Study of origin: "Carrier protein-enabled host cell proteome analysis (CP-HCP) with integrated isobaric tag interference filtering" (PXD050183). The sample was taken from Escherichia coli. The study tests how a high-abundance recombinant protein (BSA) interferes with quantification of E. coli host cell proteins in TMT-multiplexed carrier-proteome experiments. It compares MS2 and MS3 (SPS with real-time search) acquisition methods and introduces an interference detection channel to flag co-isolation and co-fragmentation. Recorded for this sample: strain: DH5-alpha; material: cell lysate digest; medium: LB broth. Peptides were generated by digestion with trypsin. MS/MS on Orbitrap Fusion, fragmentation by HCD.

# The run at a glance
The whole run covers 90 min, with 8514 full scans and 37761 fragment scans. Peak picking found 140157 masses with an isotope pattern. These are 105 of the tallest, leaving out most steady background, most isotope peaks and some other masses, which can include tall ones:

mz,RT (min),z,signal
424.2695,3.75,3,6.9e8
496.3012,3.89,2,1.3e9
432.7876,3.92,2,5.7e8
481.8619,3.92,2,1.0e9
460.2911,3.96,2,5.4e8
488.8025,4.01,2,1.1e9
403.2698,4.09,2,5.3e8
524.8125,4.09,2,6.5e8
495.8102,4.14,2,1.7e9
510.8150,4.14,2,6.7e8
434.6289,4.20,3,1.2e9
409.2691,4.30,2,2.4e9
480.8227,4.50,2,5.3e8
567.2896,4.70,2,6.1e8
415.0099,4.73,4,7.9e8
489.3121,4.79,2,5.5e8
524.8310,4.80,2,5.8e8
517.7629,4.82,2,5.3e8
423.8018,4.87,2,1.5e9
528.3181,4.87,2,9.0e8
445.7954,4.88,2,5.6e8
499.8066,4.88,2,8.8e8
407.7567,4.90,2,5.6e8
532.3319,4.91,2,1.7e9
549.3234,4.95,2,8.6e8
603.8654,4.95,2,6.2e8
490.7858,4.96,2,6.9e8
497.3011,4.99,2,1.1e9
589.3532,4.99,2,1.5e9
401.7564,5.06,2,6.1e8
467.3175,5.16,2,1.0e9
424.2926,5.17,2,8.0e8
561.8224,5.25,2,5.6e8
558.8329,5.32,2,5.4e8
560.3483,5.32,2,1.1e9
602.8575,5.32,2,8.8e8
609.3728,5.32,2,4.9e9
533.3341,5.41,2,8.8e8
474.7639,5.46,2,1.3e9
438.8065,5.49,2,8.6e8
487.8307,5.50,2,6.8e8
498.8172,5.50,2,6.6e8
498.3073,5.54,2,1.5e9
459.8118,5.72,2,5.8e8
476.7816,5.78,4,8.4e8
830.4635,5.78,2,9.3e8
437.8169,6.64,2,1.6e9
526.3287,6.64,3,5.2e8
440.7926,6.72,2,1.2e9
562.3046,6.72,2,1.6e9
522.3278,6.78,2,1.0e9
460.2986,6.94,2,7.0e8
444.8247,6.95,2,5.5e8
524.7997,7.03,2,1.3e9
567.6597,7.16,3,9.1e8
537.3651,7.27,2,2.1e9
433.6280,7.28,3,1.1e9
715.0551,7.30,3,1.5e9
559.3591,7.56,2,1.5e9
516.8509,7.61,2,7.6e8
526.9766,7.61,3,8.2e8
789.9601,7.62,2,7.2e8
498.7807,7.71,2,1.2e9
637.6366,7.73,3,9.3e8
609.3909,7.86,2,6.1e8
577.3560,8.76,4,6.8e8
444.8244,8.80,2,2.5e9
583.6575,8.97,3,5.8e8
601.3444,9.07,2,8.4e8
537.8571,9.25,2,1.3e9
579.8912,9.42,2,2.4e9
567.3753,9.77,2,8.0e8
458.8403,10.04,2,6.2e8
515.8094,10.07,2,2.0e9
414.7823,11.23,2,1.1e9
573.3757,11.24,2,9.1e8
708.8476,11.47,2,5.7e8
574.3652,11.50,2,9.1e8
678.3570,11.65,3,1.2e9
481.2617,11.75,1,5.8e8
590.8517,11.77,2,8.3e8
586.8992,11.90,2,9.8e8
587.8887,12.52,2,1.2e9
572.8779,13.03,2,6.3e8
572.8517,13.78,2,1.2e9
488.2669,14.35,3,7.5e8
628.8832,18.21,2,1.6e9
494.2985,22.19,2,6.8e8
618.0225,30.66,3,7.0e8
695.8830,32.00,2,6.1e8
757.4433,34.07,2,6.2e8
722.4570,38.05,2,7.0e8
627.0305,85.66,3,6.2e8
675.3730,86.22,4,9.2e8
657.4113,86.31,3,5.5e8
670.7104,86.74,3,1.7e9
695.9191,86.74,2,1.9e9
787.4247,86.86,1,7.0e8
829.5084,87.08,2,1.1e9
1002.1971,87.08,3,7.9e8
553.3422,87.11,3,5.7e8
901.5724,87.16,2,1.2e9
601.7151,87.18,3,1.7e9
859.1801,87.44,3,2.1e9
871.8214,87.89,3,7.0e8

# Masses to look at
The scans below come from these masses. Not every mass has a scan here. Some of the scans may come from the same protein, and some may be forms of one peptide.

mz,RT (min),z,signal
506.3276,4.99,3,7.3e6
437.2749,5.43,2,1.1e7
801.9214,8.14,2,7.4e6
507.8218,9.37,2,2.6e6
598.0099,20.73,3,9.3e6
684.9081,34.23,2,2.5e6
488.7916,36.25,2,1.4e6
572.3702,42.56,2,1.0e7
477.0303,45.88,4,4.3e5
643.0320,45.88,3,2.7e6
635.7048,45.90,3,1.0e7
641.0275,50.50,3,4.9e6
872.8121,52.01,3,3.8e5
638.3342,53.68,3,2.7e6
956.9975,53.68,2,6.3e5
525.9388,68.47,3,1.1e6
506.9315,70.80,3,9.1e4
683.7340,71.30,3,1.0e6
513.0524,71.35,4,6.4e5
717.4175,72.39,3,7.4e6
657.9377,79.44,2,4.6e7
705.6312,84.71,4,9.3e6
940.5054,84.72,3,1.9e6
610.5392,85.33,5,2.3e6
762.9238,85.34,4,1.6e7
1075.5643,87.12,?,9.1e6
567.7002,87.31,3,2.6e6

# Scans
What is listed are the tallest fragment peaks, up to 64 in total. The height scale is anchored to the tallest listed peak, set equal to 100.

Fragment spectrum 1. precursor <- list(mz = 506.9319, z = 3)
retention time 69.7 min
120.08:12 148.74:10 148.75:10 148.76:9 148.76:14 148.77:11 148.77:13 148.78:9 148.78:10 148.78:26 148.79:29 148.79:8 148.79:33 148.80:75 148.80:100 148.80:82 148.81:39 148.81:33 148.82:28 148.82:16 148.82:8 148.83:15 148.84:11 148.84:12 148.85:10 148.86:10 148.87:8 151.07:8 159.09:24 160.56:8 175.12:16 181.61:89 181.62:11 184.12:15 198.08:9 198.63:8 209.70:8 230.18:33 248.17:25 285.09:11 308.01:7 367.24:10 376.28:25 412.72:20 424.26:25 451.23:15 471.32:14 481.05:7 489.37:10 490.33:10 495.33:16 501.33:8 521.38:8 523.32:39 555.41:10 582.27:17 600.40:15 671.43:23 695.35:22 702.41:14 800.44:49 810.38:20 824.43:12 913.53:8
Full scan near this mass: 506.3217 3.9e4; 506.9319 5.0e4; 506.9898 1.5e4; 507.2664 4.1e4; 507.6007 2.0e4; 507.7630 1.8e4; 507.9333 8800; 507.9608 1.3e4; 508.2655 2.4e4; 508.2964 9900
Call: (tmt)-HGVWDLMFER
Match confidence: high
Protein: tRNA (guanine-N(7)-)-methyltransferase (trmB, P0A8I6)
Assignments: b3 = 523.32, b2 = 424.26, W immonium = 159.09, y5 = 695.35, y6 = 810.38, b5 2+ = 412.72, y4 = 582.27, a3 = 495.33, y1 = 175.12, y3 = 451.23, b1 2+ = 184.12, b5 = 824.43, F immonium = 120.08, b1 = 367.24

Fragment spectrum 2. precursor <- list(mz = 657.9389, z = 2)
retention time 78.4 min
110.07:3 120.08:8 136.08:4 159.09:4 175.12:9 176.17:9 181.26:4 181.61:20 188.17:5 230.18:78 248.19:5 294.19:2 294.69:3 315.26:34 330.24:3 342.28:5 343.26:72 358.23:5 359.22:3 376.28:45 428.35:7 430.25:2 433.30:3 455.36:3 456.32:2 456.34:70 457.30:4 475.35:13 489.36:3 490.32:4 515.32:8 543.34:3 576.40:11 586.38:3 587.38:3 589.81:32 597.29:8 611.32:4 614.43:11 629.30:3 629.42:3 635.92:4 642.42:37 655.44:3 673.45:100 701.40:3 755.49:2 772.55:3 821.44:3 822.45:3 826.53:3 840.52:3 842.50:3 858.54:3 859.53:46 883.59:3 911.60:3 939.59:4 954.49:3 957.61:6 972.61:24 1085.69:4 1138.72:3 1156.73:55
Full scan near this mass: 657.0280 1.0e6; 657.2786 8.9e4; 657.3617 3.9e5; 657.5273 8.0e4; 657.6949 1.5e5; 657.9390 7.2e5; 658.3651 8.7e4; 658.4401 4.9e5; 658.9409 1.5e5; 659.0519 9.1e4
Call: (tmt)-IIWPTVK(tmt)
Match confidence: high
Protein: Phosphoribosylamine--glycine ligase (purD, P15640)
Assignments: y4 = 673.45, b1 = 343.26, b2 = 456.34, y5 = 859.53, y1 = 376.28, b3 = 642.42, a1 = 315.26, y6 = 972.61, y2 = 475.35, a3 = 614.43, y3 = 576.40, a2 = 428.35, b6 = 939.59, W immonium = 159.09, b5 = 840.52, y5-NH3 = 842.50, y4-H2O = 655.44, a6 = 911.60

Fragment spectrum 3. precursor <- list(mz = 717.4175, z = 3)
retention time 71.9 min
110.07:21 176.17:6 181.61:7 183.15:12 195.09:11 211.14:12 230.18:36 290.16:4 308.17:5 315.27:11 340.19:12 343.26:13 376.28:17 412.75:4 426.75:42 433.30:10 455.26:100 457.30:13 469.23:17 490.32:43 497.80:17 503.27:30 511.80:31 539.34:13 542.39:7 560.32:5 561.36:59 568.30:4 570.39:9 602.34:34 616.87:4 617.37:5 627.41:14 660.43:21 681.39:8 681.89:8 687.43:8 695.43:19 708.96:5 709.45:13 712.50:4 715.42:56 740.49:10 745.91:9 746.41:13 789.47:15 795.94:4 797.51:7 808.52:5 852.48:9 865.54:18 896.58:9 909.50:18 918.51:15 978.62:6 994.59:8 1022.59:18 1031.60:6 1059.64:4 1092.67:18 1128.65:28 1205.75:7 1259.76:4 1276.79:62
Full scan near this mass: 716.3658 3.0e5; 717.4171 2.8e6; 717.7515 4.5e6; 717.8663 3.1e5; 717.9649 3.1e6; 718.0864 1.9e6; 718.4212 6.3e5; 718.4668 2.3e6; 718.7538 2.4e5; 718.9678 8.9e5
Call: (tmt)-TGDVIHGLPLEEVAGGK(tmt)
Match confidence: high
Protein: Phosphoribosylamine--glycine ligase (purD, P15640)
Assignments: b7 2+ = 455.26, y4 = 561.36, b5 = 715.42, y3 = 490.32, b6 2+ = 426.75, b4 = 602.34, b8 2+ = 511.80, b3 = 503.27, y9 = 1128.65, H immonium = 110.07, y5 = 660.43, b7 = 909.50, b8 = 1022.59, y1 = 376.28, PLEE internal = 469.23, y7 = 918.51, y6 = 789.47, b12 2+ isotope = 746.41, LP internal = 211.14, PLE internal = 340.19, LP-CO internal = 183.15, HG internal = 195.09, y2 = 433.30, b12 2+ = 745.91, b6 = 852.48, a5 = 687.43, b11 2+ isotope = 681.89, a8 = 994.59, b11 2+ = 681.39, y8 = 1031.60, IHG internal = 308.17, b9 2+ = 560.32, b10 2+ isotope = 617.37, b10 2+ = 616.87, PLEEV internal = 568.30
Another precursor seems to contribute: (tmt)-INLGIGVYK(tmt), charge 2, m/z 717.96; its peaks: b2 = 457.30, y2 = 539.34, b3 = 570.39, b4 = 627.41, y4 = 695.43, b5 = 740.49, b6 = 797.51, y5 = 808.52, y6 = 865.54, b7 = 896.58, y7 = 978.62, b8 = 1059.64, y8 = 1092.67

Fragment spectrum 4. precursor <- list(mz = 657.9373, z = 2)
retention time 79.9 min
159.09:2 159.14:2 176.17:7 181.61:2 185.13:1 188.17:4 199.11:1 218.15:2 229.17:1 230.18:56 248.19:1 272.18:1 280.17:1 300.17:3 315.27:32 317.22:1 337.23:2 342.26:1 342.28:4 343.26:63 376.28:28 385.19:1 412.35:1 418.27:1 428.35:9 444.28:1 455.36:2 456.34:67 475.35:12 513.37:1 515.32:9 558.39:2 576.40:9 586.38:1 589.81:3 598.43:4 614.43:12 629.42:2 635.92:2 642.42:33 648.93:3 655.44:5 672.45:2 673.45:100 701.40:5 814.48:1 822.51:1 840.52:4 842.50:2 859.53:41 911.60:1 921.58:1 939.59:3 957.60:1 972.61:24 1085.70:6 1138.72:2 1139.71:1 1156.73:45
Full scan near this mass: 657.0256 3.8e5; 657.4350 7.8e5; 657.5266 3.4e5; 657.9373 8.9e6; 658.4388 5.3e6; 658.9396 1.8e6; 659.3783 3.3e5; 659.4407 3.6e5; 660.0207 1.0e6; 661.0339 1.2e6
The same precursor as scan 2, but 2 min later. The peaks in common include that scan's b5, b6, y1, y2, y3, y4, y5 and y6.
Call: (tmt)-IIWPTVK(tmt)
Match confidence: high
Protein: Phosphoribosylamine--glycine ligase (purD, P15640)
Assignments: y4 = 673.45, b2 = 456.34, b1 = 343.26, y5 = 859.53, b3 = 642.42, a1 = 315.27, y1 = 376.28, y6 = 972.61, y2 = 475.35, a3 = 614.43, a2 = 428.35, y3 = 576.40, y4-H2O = 655.44, b5 = 840.52, b6 = 939.59, parent-H2O 2+ = 648.93, y4 2+ = 337.23, W immonium = 159.09, y5-NH3 = 842.50, y3-H2O = 558.39, a6 = 911.60, b5-H2O = 822.51, PT internal = 199.11, b6-H2O = 921.58

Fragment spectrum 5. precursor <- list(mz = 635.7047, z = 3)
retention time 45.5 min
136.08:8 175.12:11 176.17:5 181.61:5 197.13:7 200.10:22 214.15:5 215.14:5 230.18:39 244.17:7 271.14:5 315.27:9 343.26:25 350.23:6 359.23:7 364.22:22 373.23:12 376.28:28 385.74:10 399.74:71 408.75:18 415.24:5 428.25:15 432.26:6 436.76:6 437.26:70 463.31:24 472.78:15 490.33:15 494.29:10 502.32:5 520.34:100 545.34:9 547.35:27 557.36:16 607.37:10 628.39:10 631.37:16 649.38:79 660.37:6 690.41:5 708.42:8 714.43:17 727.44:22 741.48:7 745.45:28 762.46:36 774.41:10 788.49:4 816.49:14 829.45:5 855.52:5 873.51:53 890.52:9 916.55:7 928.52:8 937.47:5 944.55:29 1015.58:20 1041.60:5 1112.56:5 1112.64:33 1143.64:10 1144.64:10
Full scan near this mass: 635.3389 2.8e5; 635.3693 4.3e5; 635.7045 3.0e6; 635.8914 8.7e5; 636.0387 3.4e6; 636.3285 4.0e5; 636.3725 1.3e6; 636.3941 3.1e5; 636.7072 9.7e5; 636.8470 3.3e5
Call: (tmt)-IFGPTAGAAQLEGSK(tmt)
Match confidence: high
Protein: Phosphoribosylamine--glycine ligase (purD, P15640)
Assignments: y3 = 520.34, y4 = 649.38, y6-NH3 2+ = 437.26, b7 = 873.51, y5 = 762.46, b8 = 944.55, b5 = 745.45, y1 = 376.28, b3 = 547.35, b1 = 343.26, y2 = 463.31, b5-H2O = 727.44, AQ internal = 200.10, b9 = 1015.58, y4-H2O = 631.37, y7-NH3 2+ = 472.78, b2 = 490.33, b6 = 816.49, b10 isotope = 1144.64, b10 = 1143.64, a1 = 315.27, y6 = 890.52, a8 = 916.55, y6-H2O 2+ = 436.76, y3-H2O = 502.32, AAQ internal = 271.14, a6 = 788.49

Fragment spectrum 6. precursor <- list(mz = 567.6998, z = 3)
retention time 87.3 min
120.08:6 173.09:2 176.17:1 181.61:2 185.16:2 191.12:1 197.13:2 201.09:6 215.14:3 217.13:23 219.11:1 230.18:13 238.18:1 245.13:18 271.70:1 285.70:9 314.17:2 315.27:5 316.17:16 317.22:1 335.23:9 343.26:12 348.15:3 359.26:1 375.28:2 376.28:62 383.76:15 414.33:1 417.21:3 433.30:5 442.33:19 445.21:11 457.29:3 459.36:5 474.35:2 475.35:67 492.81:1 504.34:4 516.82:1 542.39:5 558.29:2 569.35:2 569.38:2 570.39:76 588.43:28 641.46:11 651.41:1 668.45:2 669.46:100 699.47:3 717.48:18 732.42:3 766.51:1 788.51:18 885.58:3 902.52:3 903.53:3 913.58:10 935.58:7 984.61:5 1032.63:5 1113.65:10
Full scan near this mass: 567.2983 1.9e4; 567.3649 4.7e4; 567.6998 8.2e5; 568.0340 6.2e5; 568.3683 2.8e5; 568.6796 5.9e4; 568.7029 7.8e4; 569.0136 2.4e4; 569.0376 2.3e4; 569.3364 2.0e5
Call: (tmt)-IVQVPFAELVK(tmt)
Match confidence: high
Protein: tRNA (guanine-N(7)-)-methyltransferase (trmB, P0A8I6)
Assignments: b4 = 669.46, b3 = 570.39, y2 = 475.35, y1 = 376.28, y3 = 588.43, PF-CO internal = 217.13, b2 = 442.33, PF internal = 245.13, y4 = 717.48, y5 = 788.51, PFA internal = 316.17, b1 = 343.26, a4 = 641.46, b6 = 913.58, b8 = 1113.65, y6 = 935.58, F immonium = 120.08, AE internal = 201.09, b7 = 984.61, y7 = 1032.63, a1 = 315.27, a3 = 542.39, y4-H2O = 699.47, a6 = 885.58, AE-CO internal = 173.09, AEL internal = 314.17, VP internal = 197.13, FA internal = 219.11, y2 2+ = 238.18, y7 2+ = 516.82, b5 = 766.51, FA-CO internal = 191.12, y1-NH3 = 359.26, a2 = 414.33
Another precursor seems to contribute: (tmt)-LPEYLGFFAGK(tmt), charge 3, m/z 567.34; its peaks: y2 = 433.30, y3 = 504.34, b3 = 569.35, y4 = 651.41, b4 = 732.42, b6 = 902.52

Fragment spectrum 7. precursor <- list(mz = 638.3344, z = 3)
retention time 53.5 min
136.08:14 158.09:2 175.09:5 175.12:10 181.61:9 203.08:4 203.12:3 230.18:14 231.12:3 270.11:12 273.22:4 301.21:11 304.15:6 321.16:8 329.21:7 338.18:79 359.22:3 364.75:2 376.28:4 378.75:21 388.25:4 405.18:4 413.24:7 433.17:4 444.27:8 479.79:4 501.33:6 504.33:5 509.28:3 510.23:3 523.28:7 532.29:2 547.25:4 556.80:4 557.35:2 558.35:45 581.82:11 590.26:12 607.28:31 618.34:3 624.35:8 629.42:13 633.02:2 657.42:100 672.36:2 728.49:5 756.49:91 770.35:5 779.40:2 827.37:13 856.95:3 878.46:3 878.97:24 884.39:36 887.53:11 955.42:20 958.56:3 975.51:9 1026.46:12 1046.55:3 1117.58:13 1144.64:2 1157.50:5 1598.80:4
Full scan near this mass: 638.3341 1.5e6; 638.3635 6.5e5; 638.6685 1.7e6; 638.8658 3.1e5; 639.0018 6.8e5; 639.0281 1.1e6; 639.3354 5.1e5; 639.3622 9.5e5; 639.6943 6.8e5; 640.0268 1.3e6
Call: (tmt)-ASLGVVMAAGGYPGDYR
Match confidence: high
Protein: Phosphoribosylamine--glycine ligase (purD, P15640)
Assignments: b5 = 657.42, b6 = 756.49, y2 = 338.18, y8 = 884.39, y5 = 607.28, y9 = 955.42, Y immonium = 136.08, y7 = 827.37, y5-NH3 = 590.26, PGD internal = 270.11, y10 = 1026.46, b7 = 887.53, y1 = 175.12, y2-NH3 = 321.16, y5 2+ = 304.15, y11 = 1157.50, y6 = 770.35, MA-CO internal = 175.09, MA internal = 203.08, YPGD internal = 433.17, VM internal = 231.12, b8 = 958.56, VM-CO internal = 203.12, y4 = 510.23, y1-NH3 = 158.09

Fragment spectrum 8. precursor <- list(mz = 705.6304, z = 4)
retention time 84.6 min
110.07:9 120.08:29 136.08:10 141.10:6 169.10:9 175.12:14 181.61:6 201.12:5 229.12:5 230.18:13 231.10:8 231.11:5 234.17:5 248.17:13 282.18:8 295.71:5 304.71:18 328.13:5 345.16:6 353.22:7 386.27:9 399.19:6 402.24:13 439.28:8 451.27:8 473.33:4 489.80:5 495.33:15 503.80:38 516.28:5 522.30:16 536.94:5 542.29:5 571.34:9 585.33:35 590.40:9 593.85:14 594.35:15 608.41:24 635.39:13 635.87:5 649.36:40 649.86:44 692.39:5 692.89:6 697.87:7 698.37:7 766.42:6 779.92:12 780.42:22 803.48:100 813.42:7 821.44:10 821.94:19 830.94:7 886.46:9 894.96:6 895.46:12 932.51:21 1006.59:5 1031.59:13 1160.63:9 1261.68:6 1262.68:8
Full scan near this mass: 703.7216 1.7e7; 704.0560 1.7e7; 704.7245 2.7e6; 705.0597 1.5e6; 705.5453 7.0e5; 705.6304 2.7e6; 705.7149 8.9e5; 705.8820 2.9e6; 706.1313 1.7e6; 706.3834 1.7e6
Call: HK(tmt)IPTAEYQNFTEVEPALAYLR
Match confidence: high
Protein: Phosphoribosylamine--glycine ligase (purD, P15640)
Assignments: y7 = 803.48, b9 2+ isotope = 649.86, b9 2+ = 649.36, b7 2+ = 503.80, b8 2+ = 585.33, F immonium = 120.08, b3 = 608.41, b11 2+ isotope = 780.42, y8 = 932.51, b12-NH3 2+ = 821.94, b3 2+ = 304.71, y4 = 522.30, b2 = 495.33, y1 = 175.12, y9 = 1031.59, b2 2+ = 248.17, y5 = 635.39, y7 2+ = 402.24, b11 2+ = 779.92, b13 2+ isotope = 895.46, b12-H2O 2+ = 821.44, Y immonium = 136.08, PA internal = 169.10, b3-H2O = 590.40, H immonium = 110.07, y10 = 1160.63, b13-NH3 2+ = 886.46, TE internal = 231.10, y11 isotope = 1262.68, b6 2+ = 439.28, y3 = 451.27, PAL internal = 282.18, b10-NH3 2+ isotope = 698.37, PALA internal = 353.22, b10-NH3 2+ = 697.87, PA-CO internal = 141.10, b13 2+ = 894.96, y11 = 1261.68, PTAE internal = 399.19, b7 = 1006.59, EV-CO internal = 201.12, EV internal = 229.12, b3-H2O 2+ = 295.71, PALAY internal = 516.28

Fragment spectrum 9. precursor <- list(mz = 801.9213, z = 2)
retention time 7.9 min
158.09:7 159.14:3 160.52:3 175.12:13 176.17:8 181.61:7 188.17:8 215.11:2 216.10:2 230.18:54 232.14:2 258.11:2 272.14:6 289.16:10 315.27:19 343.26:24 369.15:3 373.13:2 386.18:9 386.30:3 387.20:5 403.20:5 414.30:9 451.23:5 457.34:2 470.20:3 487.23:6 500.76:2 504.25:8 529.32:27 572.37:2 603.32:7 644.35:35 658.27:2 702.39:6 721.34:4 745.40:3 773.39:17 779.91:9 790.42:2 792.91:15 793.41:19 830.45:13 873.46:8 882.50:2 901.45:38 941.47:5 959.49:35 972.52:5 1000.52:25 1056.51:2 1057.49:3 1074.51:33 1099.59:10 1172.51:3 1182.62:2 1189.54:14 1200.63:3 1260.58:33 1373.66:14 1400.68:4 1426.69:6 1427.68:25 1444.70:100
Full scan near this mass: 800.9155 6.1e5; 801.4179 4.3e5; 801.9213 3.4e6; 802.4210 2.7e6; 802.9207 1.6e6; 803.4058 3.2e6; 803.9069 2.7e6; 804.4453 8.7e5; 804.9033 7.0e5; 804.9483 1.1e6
Call: (tmt)-LADDEQVVTNGGR
Match confidence: high
Protein: Phosphoribosylamine--glycine ligase (purD, P15640)
Assignments: b6 = 901.45, b4 = 644.35, y9 = 959.49, y10 = 1074.51, y12 = 1260.58, b7 = 1000.52, parent-NH3 2+ = 793.41, b5 = 773.39, parent-H2O 2+ = 792.91, y11 = 1189.54, y8 = 830.45, y1 = 175.12, b8 = 1099.59, y3 = 289.16, y4-NH3 = 386.18, y5 = 504.25, a6 = 873.46, y6 = 603.32, y1-NH3 = 158.09, y3-NH3 = 272.14, y5-NH3 = 487.23, y7 = 702.39, y4 = 403.20, y9-H2O = 941.47, a7 = 972.52, y10-NH3 = 1057.49, b9 = 1200.63, y11-NH3 = 1172.51, y2 = 232.14, DEQ internal = 373.13, b9-H2O = 1182.62, y10-H2O = 1056.51, EQ internal = 258.11, y2-NH3 = 215.11, TN internal = 216.10

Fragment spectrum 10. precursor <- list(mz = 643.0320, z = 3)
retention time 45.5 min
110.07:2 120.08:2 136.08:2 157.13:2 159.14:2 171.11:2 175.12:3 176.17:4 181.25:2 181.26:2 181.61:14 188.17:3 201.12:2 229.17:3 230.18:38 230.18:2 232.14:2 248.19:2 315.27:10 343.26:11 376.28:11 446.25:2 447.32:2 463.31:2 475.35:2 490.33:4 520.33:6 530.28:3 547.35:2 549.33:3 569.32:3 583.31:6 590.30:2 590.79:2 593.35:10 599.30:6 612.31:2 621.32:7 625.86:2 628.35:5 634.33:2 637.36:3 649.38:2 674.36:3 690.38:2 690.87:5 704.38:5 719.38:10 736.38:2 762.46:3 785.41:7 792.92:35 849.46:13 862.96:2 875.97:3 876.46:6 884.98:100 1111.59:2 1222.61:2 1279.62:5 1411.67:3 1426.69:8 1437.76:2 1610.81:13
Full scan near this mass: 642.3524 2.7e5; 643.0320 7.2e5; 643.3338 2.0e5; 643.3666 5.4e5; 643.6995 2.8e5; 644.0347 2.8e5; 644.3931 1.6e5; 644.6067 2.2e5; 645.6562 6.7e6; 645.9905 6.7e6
Call: no reliable match

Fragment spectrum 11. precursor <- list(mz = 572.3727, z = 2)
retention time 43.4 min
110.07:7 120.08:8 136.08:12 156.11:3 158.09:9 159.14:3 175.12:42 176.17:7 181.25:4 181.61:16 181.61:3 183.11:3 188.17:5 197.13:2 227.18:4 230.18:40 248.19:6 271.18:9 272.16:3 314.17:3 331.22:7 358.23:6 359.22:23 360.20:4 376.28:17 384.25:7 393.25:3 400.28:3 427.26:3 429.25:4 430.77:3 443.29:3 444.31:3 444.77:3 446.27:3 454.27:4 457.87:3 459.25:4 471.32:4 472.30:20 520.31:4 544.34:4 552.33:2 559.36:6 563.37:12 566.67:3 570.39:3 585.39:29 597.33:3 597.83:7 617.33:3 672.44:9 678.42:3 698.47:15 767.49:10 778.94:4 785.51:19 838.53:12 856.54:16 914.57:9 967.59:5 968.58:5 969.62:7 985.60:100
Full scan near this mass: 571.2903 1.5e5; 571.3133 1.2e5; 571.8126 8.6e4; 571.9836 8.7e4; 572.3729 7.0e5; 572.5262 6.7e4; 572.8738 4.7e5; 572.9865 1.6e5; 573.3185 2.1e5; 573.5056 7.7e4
Call: (tmt)-EIIISALR
Match confidence: high
Protein: CDP-diacylglycerol--glycerol-3-phosphate 3-phosphatidyltransferase (pgsA, P0ABG0)
Assignments: y1 = 175.12, b3 = 585.39, b1 = 359.22, b2 = 472.30, b5 = 785.51, b6 = 856.54, b4 = 698.47, b6-H2O = 838.53, parent-H2O 2+ = 563.37, b5-H2O = 767.49, y1-NH3 = 158.09, y6 = 672.44, y2-NH3 = 271.18, a1 = 331.22, b7 = 969.62, y5 = 559.36, II internal = 227.18, y4-NH3 = 429.25, y4 = 446.27, a2 = 444.31, ISA internal = 272.16

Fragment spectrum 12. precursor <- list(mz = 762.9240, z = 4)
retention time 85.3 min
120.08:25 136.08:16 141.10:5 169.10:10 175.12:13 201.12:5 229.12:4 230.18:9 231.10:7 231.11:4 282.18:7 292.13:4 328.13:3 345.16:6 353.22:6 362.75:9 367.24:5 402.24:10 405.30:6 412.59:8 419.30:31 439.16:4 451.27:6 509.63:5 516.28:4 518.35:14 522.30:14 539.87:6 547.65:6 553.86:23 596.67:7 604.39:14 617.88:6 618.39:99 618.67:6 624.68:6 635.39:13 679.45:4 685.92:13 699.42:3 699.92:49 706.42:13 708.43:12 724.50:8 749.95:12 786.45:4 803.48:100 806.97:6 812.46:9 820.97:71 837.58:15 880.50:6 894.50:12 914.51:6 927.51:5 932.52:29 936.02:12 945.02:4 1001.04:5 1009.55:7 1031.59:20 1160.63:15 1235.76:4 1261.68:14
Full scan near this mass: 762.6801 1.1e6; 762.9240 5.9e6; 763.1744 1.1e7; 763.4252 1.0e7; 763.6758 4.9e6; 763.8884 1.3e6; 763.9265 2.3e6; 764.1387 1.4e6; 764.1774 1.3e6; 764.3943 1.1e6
Compared with scan 8, the neutral mass is about 229.17 Da heavier. The peaks in common include that scan's y4, y5, y7, y7 2+, y8, y9, y10 and y11. Moved by the same mass, divided by the ion's charge: scan 8's b2 to 724.50, b2 2+ to 362.75, b3 to 837.58, b3 2+ to 419.30, b6 2+ to 553.86.
Call: (tmt)-HK(tmt)IPTAEYQNFTEVEPALAYLR
Match confidence: high
Protein: Phosphoribosylamine--glycine ligase (purD, P15640)
Assignments: y7 = 803.48, b7 2+ = 618.39, b10 2+ = 820.97, b8 2+ = 699.92, b3 2+ = 419.30, y8 = 932.52, F immonium = 120.08, b6 2+ = 553.86, y9 = 1031.59, Y immonium = 136.08, b3 = 837.58, y10 = 1160.63, y11 = 1261.68, y4 = 522.30, b5 2+ = 518.35, y6 = 706.42, y5 = 635.39, y1 = 175.12, b11 2+ = 894.50, b12-H2O 2+ = 936.02, y7 2+ = 402.24, PA internal = 169.10, b2 2+ = 362.75, b10-NH3 2+ = 812.46, b2 = 724.50, b7 3+ = 412.59, PAL internal = 282.18, TE internal = 231.10, b13 2+ = 1009.55, b11 3+ = 596.67, b10 3+ = 547.65, PALA internal = 353.22, y3 = 451.27, y8-H2O = 914.51, b13-NH3 2+ = 1001.04, b9 3+ = 509.63, PA-CO internal = 141.10, b1 = 367.24, EV-CO internal = 201.12, YQ internal = 292.13, EV internal = 229.12, b12 2+ = 945.02, b7 = 1235.76, PALAY internal = 516.28, y7-NH3 = 786.45

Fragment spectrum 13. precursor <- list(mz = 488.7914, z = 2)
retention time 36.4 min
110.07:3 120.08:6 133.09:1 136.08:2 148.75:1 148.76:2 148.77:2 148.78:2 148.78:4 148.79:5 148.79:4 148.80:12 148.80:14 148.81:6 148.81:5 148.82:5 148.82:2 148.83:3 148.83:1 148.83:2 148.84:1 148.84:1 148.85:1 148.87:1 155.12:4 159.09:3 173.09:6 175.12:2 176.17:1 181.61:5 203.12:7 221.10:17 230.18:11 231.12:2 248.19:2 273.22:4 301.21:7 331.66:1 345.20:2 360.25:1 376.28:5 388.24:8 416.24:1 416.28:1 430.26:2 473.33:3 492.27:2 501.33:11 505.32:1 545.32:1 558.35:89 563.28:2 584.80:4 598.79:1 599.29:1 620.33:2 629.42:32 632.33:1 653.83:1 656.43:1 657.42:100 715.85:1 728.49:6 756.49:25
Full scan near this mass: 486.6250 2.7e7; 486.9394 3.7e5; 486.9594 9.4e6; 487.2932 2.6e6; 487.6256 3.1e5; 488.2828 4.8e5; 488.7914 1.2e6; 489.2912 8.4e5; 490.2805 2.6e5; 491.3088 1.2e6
Against scan 7, this peptide measures about 936.41 Da lighter. Shared peaks include that scan's b5 and b6. Moved by the same mass: that scan's y11 to 221.10 (y2 here).
Call: (tmt)-ASLGVVMA
Match confidence: fairly high
Protein: Phosphoribosylamine--glycine ligase (purD, P15640)
Assignments: b5 = 657.42, b4 = 558.35, a5 = 629.42, b6 = 756.49, y2 = 221.10, b3 = 501.33, b2 = 388.24, b1 = 301.21, a6 = 728.49, a1 = 273.22, a3 = 473.33, a2 = 360.25

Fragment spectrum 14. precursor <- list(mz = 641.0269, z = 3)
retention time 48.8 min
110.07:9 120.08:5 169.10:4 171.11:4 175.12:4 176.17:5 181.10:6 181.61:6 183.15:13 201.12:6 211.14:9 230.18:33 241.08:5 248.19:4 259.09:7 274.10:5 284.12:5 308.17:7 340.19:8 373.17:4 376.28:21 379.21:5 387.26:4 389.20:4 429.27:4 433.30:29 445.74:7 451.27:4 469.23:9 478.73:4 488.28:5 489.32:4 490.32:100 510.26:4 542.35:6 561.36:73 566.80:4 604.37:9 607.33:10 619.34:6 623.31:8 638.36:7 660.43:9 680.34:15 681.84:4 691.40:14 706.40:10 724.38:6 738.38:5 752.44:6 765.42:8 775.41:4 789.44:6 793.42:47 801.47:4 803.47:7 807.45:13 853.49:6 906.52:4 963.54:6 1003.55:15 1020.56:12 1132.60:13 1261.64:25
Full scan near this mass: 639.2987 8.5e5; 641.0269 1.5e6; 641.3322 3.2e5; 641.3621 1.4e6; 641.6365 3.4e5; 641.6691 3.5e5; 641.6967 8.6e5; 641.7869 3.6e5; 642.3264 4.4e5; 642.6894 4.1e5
Compared with scan 3, the neutral mass is about 229.17 Da lighter. Shared peaks include scan 3's y5. Moved by the same mass: that scan's b3 to 274.10, b4 to 373.17, b6 to 623.31, b7 to 680.34, b8 to 793.42.
Call: TGDVIHGLPLEEVAGGK(tmt)
Match confidence: high
Protein: Phosphoribosylamine--glycine ligase (purD, P15640)
Assignments: b8 = 793.42, b12 = 1261.64, b10 = 1003.55, b7 = 680.34, LP-CO internal = 183.15, b11 = 1132.60, LP internal = 211.14, y5 = 660.43, H immonium = 110.07, PLEE internal = 469.23, a8 = 765.42, PLE internal = 340.19, b6 = 623.31, IHG internal = 308.17, EE internal = 259.09, b9 2+ = 445.74, EE-H2O internal = 241.08, b3 = 274.10, b11 2+ = 566.80, GL internal = 171.11, b8-H2O = 775.41, b4 = 373.17

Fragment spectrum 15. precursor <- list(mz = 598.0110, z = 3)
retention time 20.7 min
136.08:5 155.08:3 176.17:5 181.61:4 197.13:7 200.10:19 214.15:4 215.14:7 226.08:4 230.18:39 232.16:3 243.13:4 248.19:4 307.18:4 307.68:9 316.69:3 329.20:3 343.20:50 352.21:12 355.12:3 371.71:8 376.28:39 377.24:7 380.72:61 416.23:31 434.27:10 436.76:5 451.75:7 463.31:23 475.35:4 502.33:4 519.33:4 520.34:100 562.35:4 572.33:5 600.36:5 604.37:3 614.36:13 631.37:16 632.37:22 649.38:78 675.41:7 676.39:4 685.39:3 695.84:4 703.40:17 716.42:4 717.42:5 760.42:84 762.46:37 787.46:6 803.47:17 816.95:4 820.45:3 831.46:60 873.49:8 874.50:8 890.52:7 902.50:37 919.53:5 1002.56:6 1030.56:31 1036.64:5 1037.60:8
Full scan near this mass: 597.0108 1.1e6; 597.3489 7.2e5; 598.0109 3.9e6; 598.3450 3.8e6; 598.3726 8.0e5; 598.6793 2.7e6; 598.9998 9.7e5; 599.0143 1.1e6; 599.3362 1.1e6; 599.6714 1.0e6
Against scan 5, this peptide measures about 113.08 Da lighter. Shared peaks include scan 5's y1, y2, y3, y4, y5 and y6. Shifted by that mass: that scan's b2 to 377.24 (b1 here), b3 to 434.27 (b2 here), b5 to 632.37 (b4 here), b6 to 703.40 (b5 here), b7 to 760.42 (b6 here).
Call: (tmt)-FGPTAGAAQLEGSK(tmt)
Match confidence: high
Protein: Phosphoribosylamine--glycine ligase (purD, P15640)
Assignments: y3 = 520.34, b6 = 760.42, y4 = 649.38, b7 = 831.46, y1 = 376.28, b8 = 902.50, y5 = 762.46, b9 = 1030.56, y2 = 463.31, b4 = 632.37, AQ internal = 200.10, a7 = 803.47, b5 = 703.40, y4-H2O = 631.37, b4-H2O = 614.36, b2 = 434.27, a8 = 874.50, y6-NH3 = 873.49, b1 = 377.24, a5 = 675.41, y6 = 890.52, LE-CO internal = 215.14, a9 = 1002.56, y6-H2O 2+ = 436.76, y10-NH3 2+ = 572.33, y3-H2O = 502.33, LE internal = 243.13, y2 2+ = 232.16, a4 = 604.37, GP internal = 155.08, b5-H2O = 685.39

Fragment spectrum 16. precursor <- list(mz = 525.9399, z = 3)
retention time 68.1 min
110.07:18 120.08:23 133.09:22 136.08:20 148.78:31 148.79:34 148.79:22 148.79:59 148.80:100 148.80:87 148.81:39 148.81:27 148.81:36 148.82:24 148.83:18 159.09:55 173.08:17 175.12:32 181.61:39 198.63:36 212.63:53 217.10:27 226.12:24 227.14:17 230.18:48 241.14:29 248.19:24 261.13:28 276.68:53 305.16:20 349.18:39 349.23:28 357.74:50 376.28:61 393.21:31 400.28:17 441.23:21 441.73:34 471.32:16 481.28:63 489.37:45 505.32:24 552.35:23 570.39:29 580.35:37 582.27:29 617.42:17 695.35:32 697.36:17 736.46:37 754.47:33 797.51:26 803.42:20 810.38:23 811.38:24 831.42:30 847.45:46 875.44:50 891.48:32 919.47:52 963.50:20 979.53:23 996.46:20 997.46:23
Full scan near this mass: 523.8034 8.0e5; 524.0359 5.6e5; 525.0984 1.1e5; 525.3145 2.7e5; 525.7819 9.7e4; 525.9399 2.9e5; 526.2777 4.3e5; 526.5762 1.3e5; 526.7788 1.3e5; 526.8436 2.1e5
Compared with scan 1, this peptide measures about 57.02 Da heavier. Shared peaks include scan 1's y1, y4, y5 and y6. Moved by the same mass, divided by the ion's charge: that scan's b1 2+ to 212.63 (b2 2+ here), b2 to 481.28 (b3 here), b3 to 580.35 (b4 here), b5 2+ to 441.23 (b6 2+ here).
Call: (tmt)-GHGVWDLMFER
Match confidence: high
Protein: tRNA (guanine-N(7)-)-methyltransferase (trmB, P0A8I6)
Assignments: b3 = 481.28, W immonium = 159.09, b2 2+ = 212.63, b4 = 580.35, y1 = 175.12, y5 = 695.35, b3 2+ = 241.14, y4 = 582.27, y3 2+ = 226.12, F immonium = 120.08, y7 isotope = 997.46, y6 = 810.38, b6 2+ = 441.23, y7 = 996.46, H immonium = 110.07

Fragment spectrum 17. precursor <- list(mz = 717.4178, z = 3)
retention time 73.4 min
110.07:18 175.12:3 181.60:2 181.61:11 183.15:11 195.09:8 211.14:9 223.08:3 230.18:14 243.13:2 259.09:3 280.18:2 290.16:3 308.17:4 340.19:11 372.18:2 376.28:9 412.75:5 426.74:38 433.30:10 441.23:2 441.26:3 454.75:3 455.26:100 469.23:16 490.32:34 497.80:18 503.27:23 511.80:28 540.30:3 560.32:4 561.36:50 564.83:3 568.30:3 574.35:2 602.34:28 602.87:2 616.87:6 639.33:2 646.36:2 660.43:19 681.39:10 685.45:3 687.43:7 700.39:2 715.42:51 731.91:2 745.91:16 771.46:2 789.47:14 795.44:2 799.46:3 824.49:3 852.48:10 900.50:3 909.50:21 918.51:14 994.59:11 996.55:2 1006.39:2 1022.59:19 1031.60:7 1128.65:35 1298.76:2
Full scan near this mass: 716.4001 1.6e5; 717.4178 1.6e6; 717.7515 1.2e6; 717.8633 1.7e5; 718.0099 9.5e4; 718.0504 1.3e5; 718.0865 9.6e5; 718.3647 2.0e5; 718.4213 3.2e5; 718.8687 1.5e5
The same precursor as scan 3, but 2 min later. Shared peaks include that scan's y2, y3, y4, y5, y6, y7, y8 and y9.
Call: (tmt)-TGDVIHGLPLEEVAGGK(tmt)
Match confidence: high
Protein: Phosphoribosylamine--glycine ligase (purD, P15640)
Assignments: b7 2+ = 455.26, b5 = 715.42, y4 = 561.36, b6 2+ = 426.74, y9 = 1128.65, y3 = 490.32, b8 2+ = 511.80, b4 = 602.34, b3 = 503.27, b7 = 909.50, b8 = 1022.59, y5 = 660.43, H immonium = 110.07, b12 2+ = 745.91, PLEE internal = 469.23, y7 = 918.51, y6 = 789.47, PLE internal = 340.19, LP-CO internal = 183.15, a8 = 994.59, b11 2+ = 681.39, y2 = 433.30, b6 = 852.48, LP internal = 211.14, y1 = 376.28, HG internal = 195.09, y8 = 1031.60, a5 = 687.43, b10 2+ = 616.87, b9 2+ = 560.32, IHG internal = 308.17, y7-H2O = 900.50, PLEEV internal = 568.30, y9 2+ = 564.83, EE internal = 259.09, y14 2+ = 824.49, y6-H2O = 771.46, b13 2+ = 795.44, y11 = 1298.76, a4 = 574.35, LEE internal = 372.18, LE internal = 243.13, PLEEVA internal = 639.33

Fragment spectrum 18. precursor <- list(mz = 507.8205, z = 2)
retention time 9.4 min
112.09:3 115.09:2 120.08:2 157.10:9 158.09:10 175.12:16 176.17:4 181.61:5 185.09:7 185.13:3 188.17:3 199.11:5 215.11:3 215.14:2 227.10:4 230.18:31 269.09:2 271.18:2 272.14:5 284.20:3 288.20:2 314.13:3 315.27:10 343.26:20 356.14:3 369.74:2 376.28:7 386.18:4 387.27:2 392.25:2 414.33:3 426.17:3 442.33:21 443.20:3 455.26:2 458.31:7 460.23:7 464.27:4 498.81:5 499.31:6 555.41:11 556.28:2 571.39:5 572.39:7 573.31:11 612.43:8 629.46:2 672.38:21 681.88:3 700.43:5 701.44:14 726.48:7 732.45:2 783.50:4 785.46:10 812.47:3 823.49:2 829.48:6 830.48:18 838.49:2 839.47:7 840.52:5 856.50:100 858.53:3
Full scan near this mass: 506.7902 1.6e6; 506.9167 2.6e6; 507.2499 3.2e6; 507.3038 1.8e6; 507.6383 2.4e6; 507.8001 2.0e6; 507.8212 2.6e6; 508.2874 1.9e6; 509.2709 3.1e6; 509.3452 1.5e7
Call: (tmt)-LVIGNGGR
Match confidence: high
Protein: Phosphoribosylamine--glycine ligase (purD, P15640)
Assignments: b2 = 442.33, y7 = 672.38, b1 = 343.26, y1 = 175.12, b3 = 555.41, y6 = 573.31, y1-NH3 = 158.09, a1 = 315.27, b4 = 612.43, y5 = 460.23, b5 = 726.48, parent-NH3 2+ = 499.31, b7 = 840.52, parent-H2O 2+ = 498.81, y3-NH3 = 272.14, b6 = 783.50, y4-NH3 = 386.18, a2 = 414.33, y5-NH3 = 443.20, y2-NH3 = 215.11, R-NH3 immonium = 112.09, y6-NH3 = 556.28, b7-NH3 = 823.49

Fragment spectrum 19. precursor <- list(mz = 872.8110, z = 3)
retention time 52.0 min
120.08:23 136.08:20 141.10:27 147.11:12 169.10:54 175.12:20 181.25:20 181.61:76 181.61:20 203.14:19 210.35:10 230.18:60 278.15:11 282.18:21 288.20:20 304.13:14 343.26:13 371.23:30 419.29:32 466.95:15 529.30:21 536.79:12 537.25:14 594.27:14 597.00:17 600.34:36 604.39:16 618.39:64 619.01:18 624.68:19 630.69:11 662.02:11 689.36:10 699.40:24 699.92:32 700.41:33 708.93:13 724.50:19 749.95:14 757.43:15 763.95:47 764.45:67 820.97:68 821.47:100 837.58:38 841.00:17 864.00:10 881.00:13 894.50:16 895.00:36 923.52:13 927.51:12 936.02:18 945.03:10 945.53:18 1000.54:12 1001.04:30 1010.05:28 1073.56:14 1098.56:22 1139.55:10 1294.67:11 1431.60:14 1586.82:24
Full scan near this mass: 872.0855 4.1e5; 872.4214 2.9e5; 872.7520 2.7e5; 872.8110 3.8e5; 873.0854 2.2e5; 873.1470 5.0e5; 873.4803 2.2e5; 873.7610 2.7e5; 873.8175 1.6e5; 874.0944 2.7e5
Relative to scan 12, the neutral mass is about 432.26 Da lighter. Recurring here: scan 12's b2, b3, b3 2+, b7 2+, b8 2+, b10 2+, b11 2+ and b12 2+. Moved by the same mass: scan 12's y7 to 371.23 (y4 here).
Call: (tmt)-HK(tmt)IPTAEYQNFTEVEPALA
Match confidence: high
Protein: Phosphoribosylamine--glycine ligase (purD, P15640)
Assignments: b10 2+ isotope = 821.47, b10 2+ = 820.97, b9 2+ isotope = 764.45, b7 2+ = 618.39, b9 2+ = 763.95, b3 = 837.58, b8 2+ isotope = 700.41, b8 2+ = 699.92, b3 2+ = 419.29, y4 = 371.23, b13-NH3 2+ = 1001.04, F immonium = 120.08, Y immonium = 136.08, b2 = 724.50, y2 = 203.14, b12 2+ isotope = 945.53, b12-H2O 2+ = 936.02, b11 2+ = 894.50, b13-H2O 2+ = 1000.54, b12 2+ = 945.03

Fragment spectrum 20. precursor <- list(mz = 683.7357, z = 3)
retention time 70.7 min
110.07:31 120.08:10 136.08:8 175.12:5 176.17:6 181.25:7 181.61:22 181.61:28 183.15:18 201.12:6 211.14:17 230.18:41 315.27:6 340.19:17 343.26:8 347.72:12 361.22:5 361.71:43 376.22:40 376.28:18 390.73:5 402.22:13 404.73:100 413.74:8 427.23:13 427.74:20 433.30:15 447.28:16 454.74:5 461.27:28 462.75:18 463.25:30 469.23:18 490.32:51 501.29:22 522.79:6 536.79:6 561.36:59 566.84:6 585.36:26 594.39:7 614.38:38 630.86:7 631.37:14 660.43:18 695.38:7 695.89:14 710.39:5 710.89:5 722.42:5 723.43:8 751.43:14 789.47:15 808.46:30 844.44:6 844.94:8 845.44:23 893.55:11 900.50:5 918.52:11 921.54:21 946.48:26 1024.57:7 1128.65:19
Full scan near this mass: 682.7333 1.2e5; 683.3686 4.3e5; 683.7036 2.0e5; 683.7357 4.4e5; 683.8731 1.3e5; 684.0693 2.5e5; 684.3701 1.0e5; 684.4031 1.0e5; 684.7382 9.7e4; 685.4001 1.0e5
Relative to scan 3, the neutral mass is about 101.05 Da lighter. Recurring here: scan 3's y1, y2, y3, y4, y5, y6, y7 and y9. Shifted by that mass, divided by the ion's charge: that scan's b3 to 402.22 (b2 here), b4 to 501.29 (b3 here), b5 to 614.38 (b4 here), b6 to 751.43 (b5 here), b6 2+ to 376.22 (b5 2+ here).
Call: (tmt)-GDVIHGLPLEEVAGGK(tmt)
Match confidence: high
Protein: Phosphoribosylamine--glycine ligase (purD, P15640)
Assignments: b6 2+ = 404.73, y4 = 561.36, y3 = 490.32, b5 2+ = 376.22, b4 = 614.38, H immonium = 110.07, b6 = 808.46, b7 2+ = 461.27, b3 = 501.29, b7 = 921.54, y9 = 1128.65, LP-CO internal = 183.15, y1 = 376.28, y5 = 660.43, LP internal = 211.14, PLE internal = 340.19, y6 = 789.47, y2 = 433.30, b5 = 751.43, b2 = 402.22, y7 = 918.52, a7 = 893.55, b10 2+ = 630.86, b11 2+ = 695.38, y7-H2O = 900.50

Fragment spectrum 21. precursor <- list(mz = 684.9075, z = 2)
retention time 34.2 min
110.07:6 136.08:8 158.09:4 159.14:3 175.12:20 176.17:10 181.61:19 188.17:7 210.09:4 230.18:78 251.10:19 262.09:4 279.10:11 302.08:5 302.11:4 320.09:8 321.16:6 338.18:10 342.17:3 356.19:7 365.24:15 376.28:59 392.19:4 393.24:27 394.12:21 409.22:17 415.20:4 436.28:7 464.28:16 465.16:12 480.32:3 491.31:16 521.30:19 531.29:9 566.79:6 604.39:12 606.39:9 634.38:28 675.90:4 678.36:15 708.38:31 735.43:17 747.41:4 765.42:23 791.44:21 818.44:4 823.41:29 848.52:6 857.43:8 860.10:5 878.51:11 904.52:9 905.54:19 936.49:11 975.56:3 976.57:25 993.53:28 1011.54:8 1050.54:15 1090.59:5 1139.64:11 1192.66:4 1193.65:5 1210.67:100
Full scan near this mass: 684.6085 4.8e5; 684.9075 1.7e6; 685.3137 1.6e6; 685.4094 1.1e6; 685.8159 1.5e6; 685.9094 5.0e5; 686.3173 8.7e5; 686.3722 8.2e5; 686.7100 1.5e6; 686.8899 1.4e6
Call: (tmt)-YAGLMIDK(tmt)
Match confidence: high
Protein: Phosphoribosylamine--glycine ligase (purD, P15640)
Assignments: y1 = 376.28, b7 = 993.53, b4 = 634.38, b1 = 393.24, y7 = 976.57, b5 = 765.42, y6 = 905.54, b3 = 521.30, y4 = 735.43, b2 = 464.28, y2 = 491.31, a1 = 365.24, y3 = 604.39, b6 = 878.51, a4 = 606.39, Y immonium = 136.08, a2 = 436.28, y5 = 848.52, b5-H2O = 747.41, parent-H2O 2+ = 675.90

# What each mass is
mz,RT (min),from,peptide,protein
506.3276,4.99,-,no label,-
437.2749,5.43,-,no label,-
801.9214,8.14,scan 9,(tmt)-LADDEQVVTNGGR,purD
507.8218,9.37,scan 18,(tmt)-LVIGNGGR,purD
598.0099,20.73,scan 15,(tmt)-FGPTAGAAQLEGSK(tmt),purD
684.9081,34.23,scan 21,(tmt)-YAGLMIDK(tmt),purD
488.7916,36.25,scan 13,(tmt)-ASLGVVMA,purD
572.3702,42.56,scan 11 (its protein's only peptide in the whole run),(tmt)-EIIISALR,pgsA (rests on one peptide)
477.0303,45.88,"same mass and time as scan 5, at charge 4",(tmt)-IFGPTAGAAQLEGSK(tmt),purD
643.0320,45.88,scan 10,no label,-
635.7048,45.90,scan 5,(tmt)-IFGPTAGAAQLEGSK(tmt),purD
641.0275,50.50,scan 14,TGDVIHGLPLEEVAGGK(tmt),purD
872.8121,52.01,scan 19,(tmt)-HK(tmt)IPTAEYQNFTEVEPALA,purD
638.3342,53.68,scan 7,(tmt)-ASLGVVMAAGGYPGDYR,purD
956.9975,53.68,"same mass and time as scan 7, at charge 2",(tmt)-ASLGVVMAAGGYPGDYR,purD
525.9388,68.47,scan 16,(tmt)-GHGVWDLMFER,trmB
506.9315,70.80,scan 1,(tmt)-HGVWDLMFER,trmB
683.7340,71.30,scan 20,(tmt)-GDVIHGLPLEEVAGGK(tmt),purD
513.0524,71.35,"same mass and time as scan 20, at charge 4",(tmt)-GDVIHGLPLEEVAGGK(tmt),purD
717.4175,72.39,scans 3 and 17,(tmt)-TGDVIHGLPLEEVAGGK(tmt),purD
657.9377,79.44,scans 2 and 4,(tmt)-IIWPTVK(tmt),purD
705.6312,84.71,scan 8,HK(tmt)IPTAEYQNFTEVEPALAYLR,purD
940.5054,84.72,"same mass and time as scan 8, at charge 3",HK(tmt)IPTAEYQNFTEVEPALAYLR,purD
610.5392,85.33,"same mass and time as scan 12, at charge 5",(tmt)-HK(tmt)IPTAEYQNFTEVEPALAYLR,purD
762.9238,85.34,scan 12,(tmt)-HK(tmt)IPTAEYQNFTEVEPALAYLR,purD
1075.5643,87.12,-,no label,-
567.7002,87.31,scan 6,(tmt)-IVQVPFAELVK(tmt),trmB

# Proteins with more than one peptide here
- Scans 1, 6 and 16: 3 peptides of tRNA (guanine-N(7)-)-methyltransferase (trmB, P0A8I6). These scans cover residues 156-166 and 227-237 of its 239 residues.
- Scans 2, 3, 4, 5, 7, 8, 9, 12, 13, 14, 15, 17, 18, 19, 20 and 21: 12 peptides of Phosphoribosylamine--glycine ligase (purD, P15640). These scans cover residues 4-11, 91-105, 115-136, 251-257, 271-278, 330-363 and 371-383 of its 429 residues.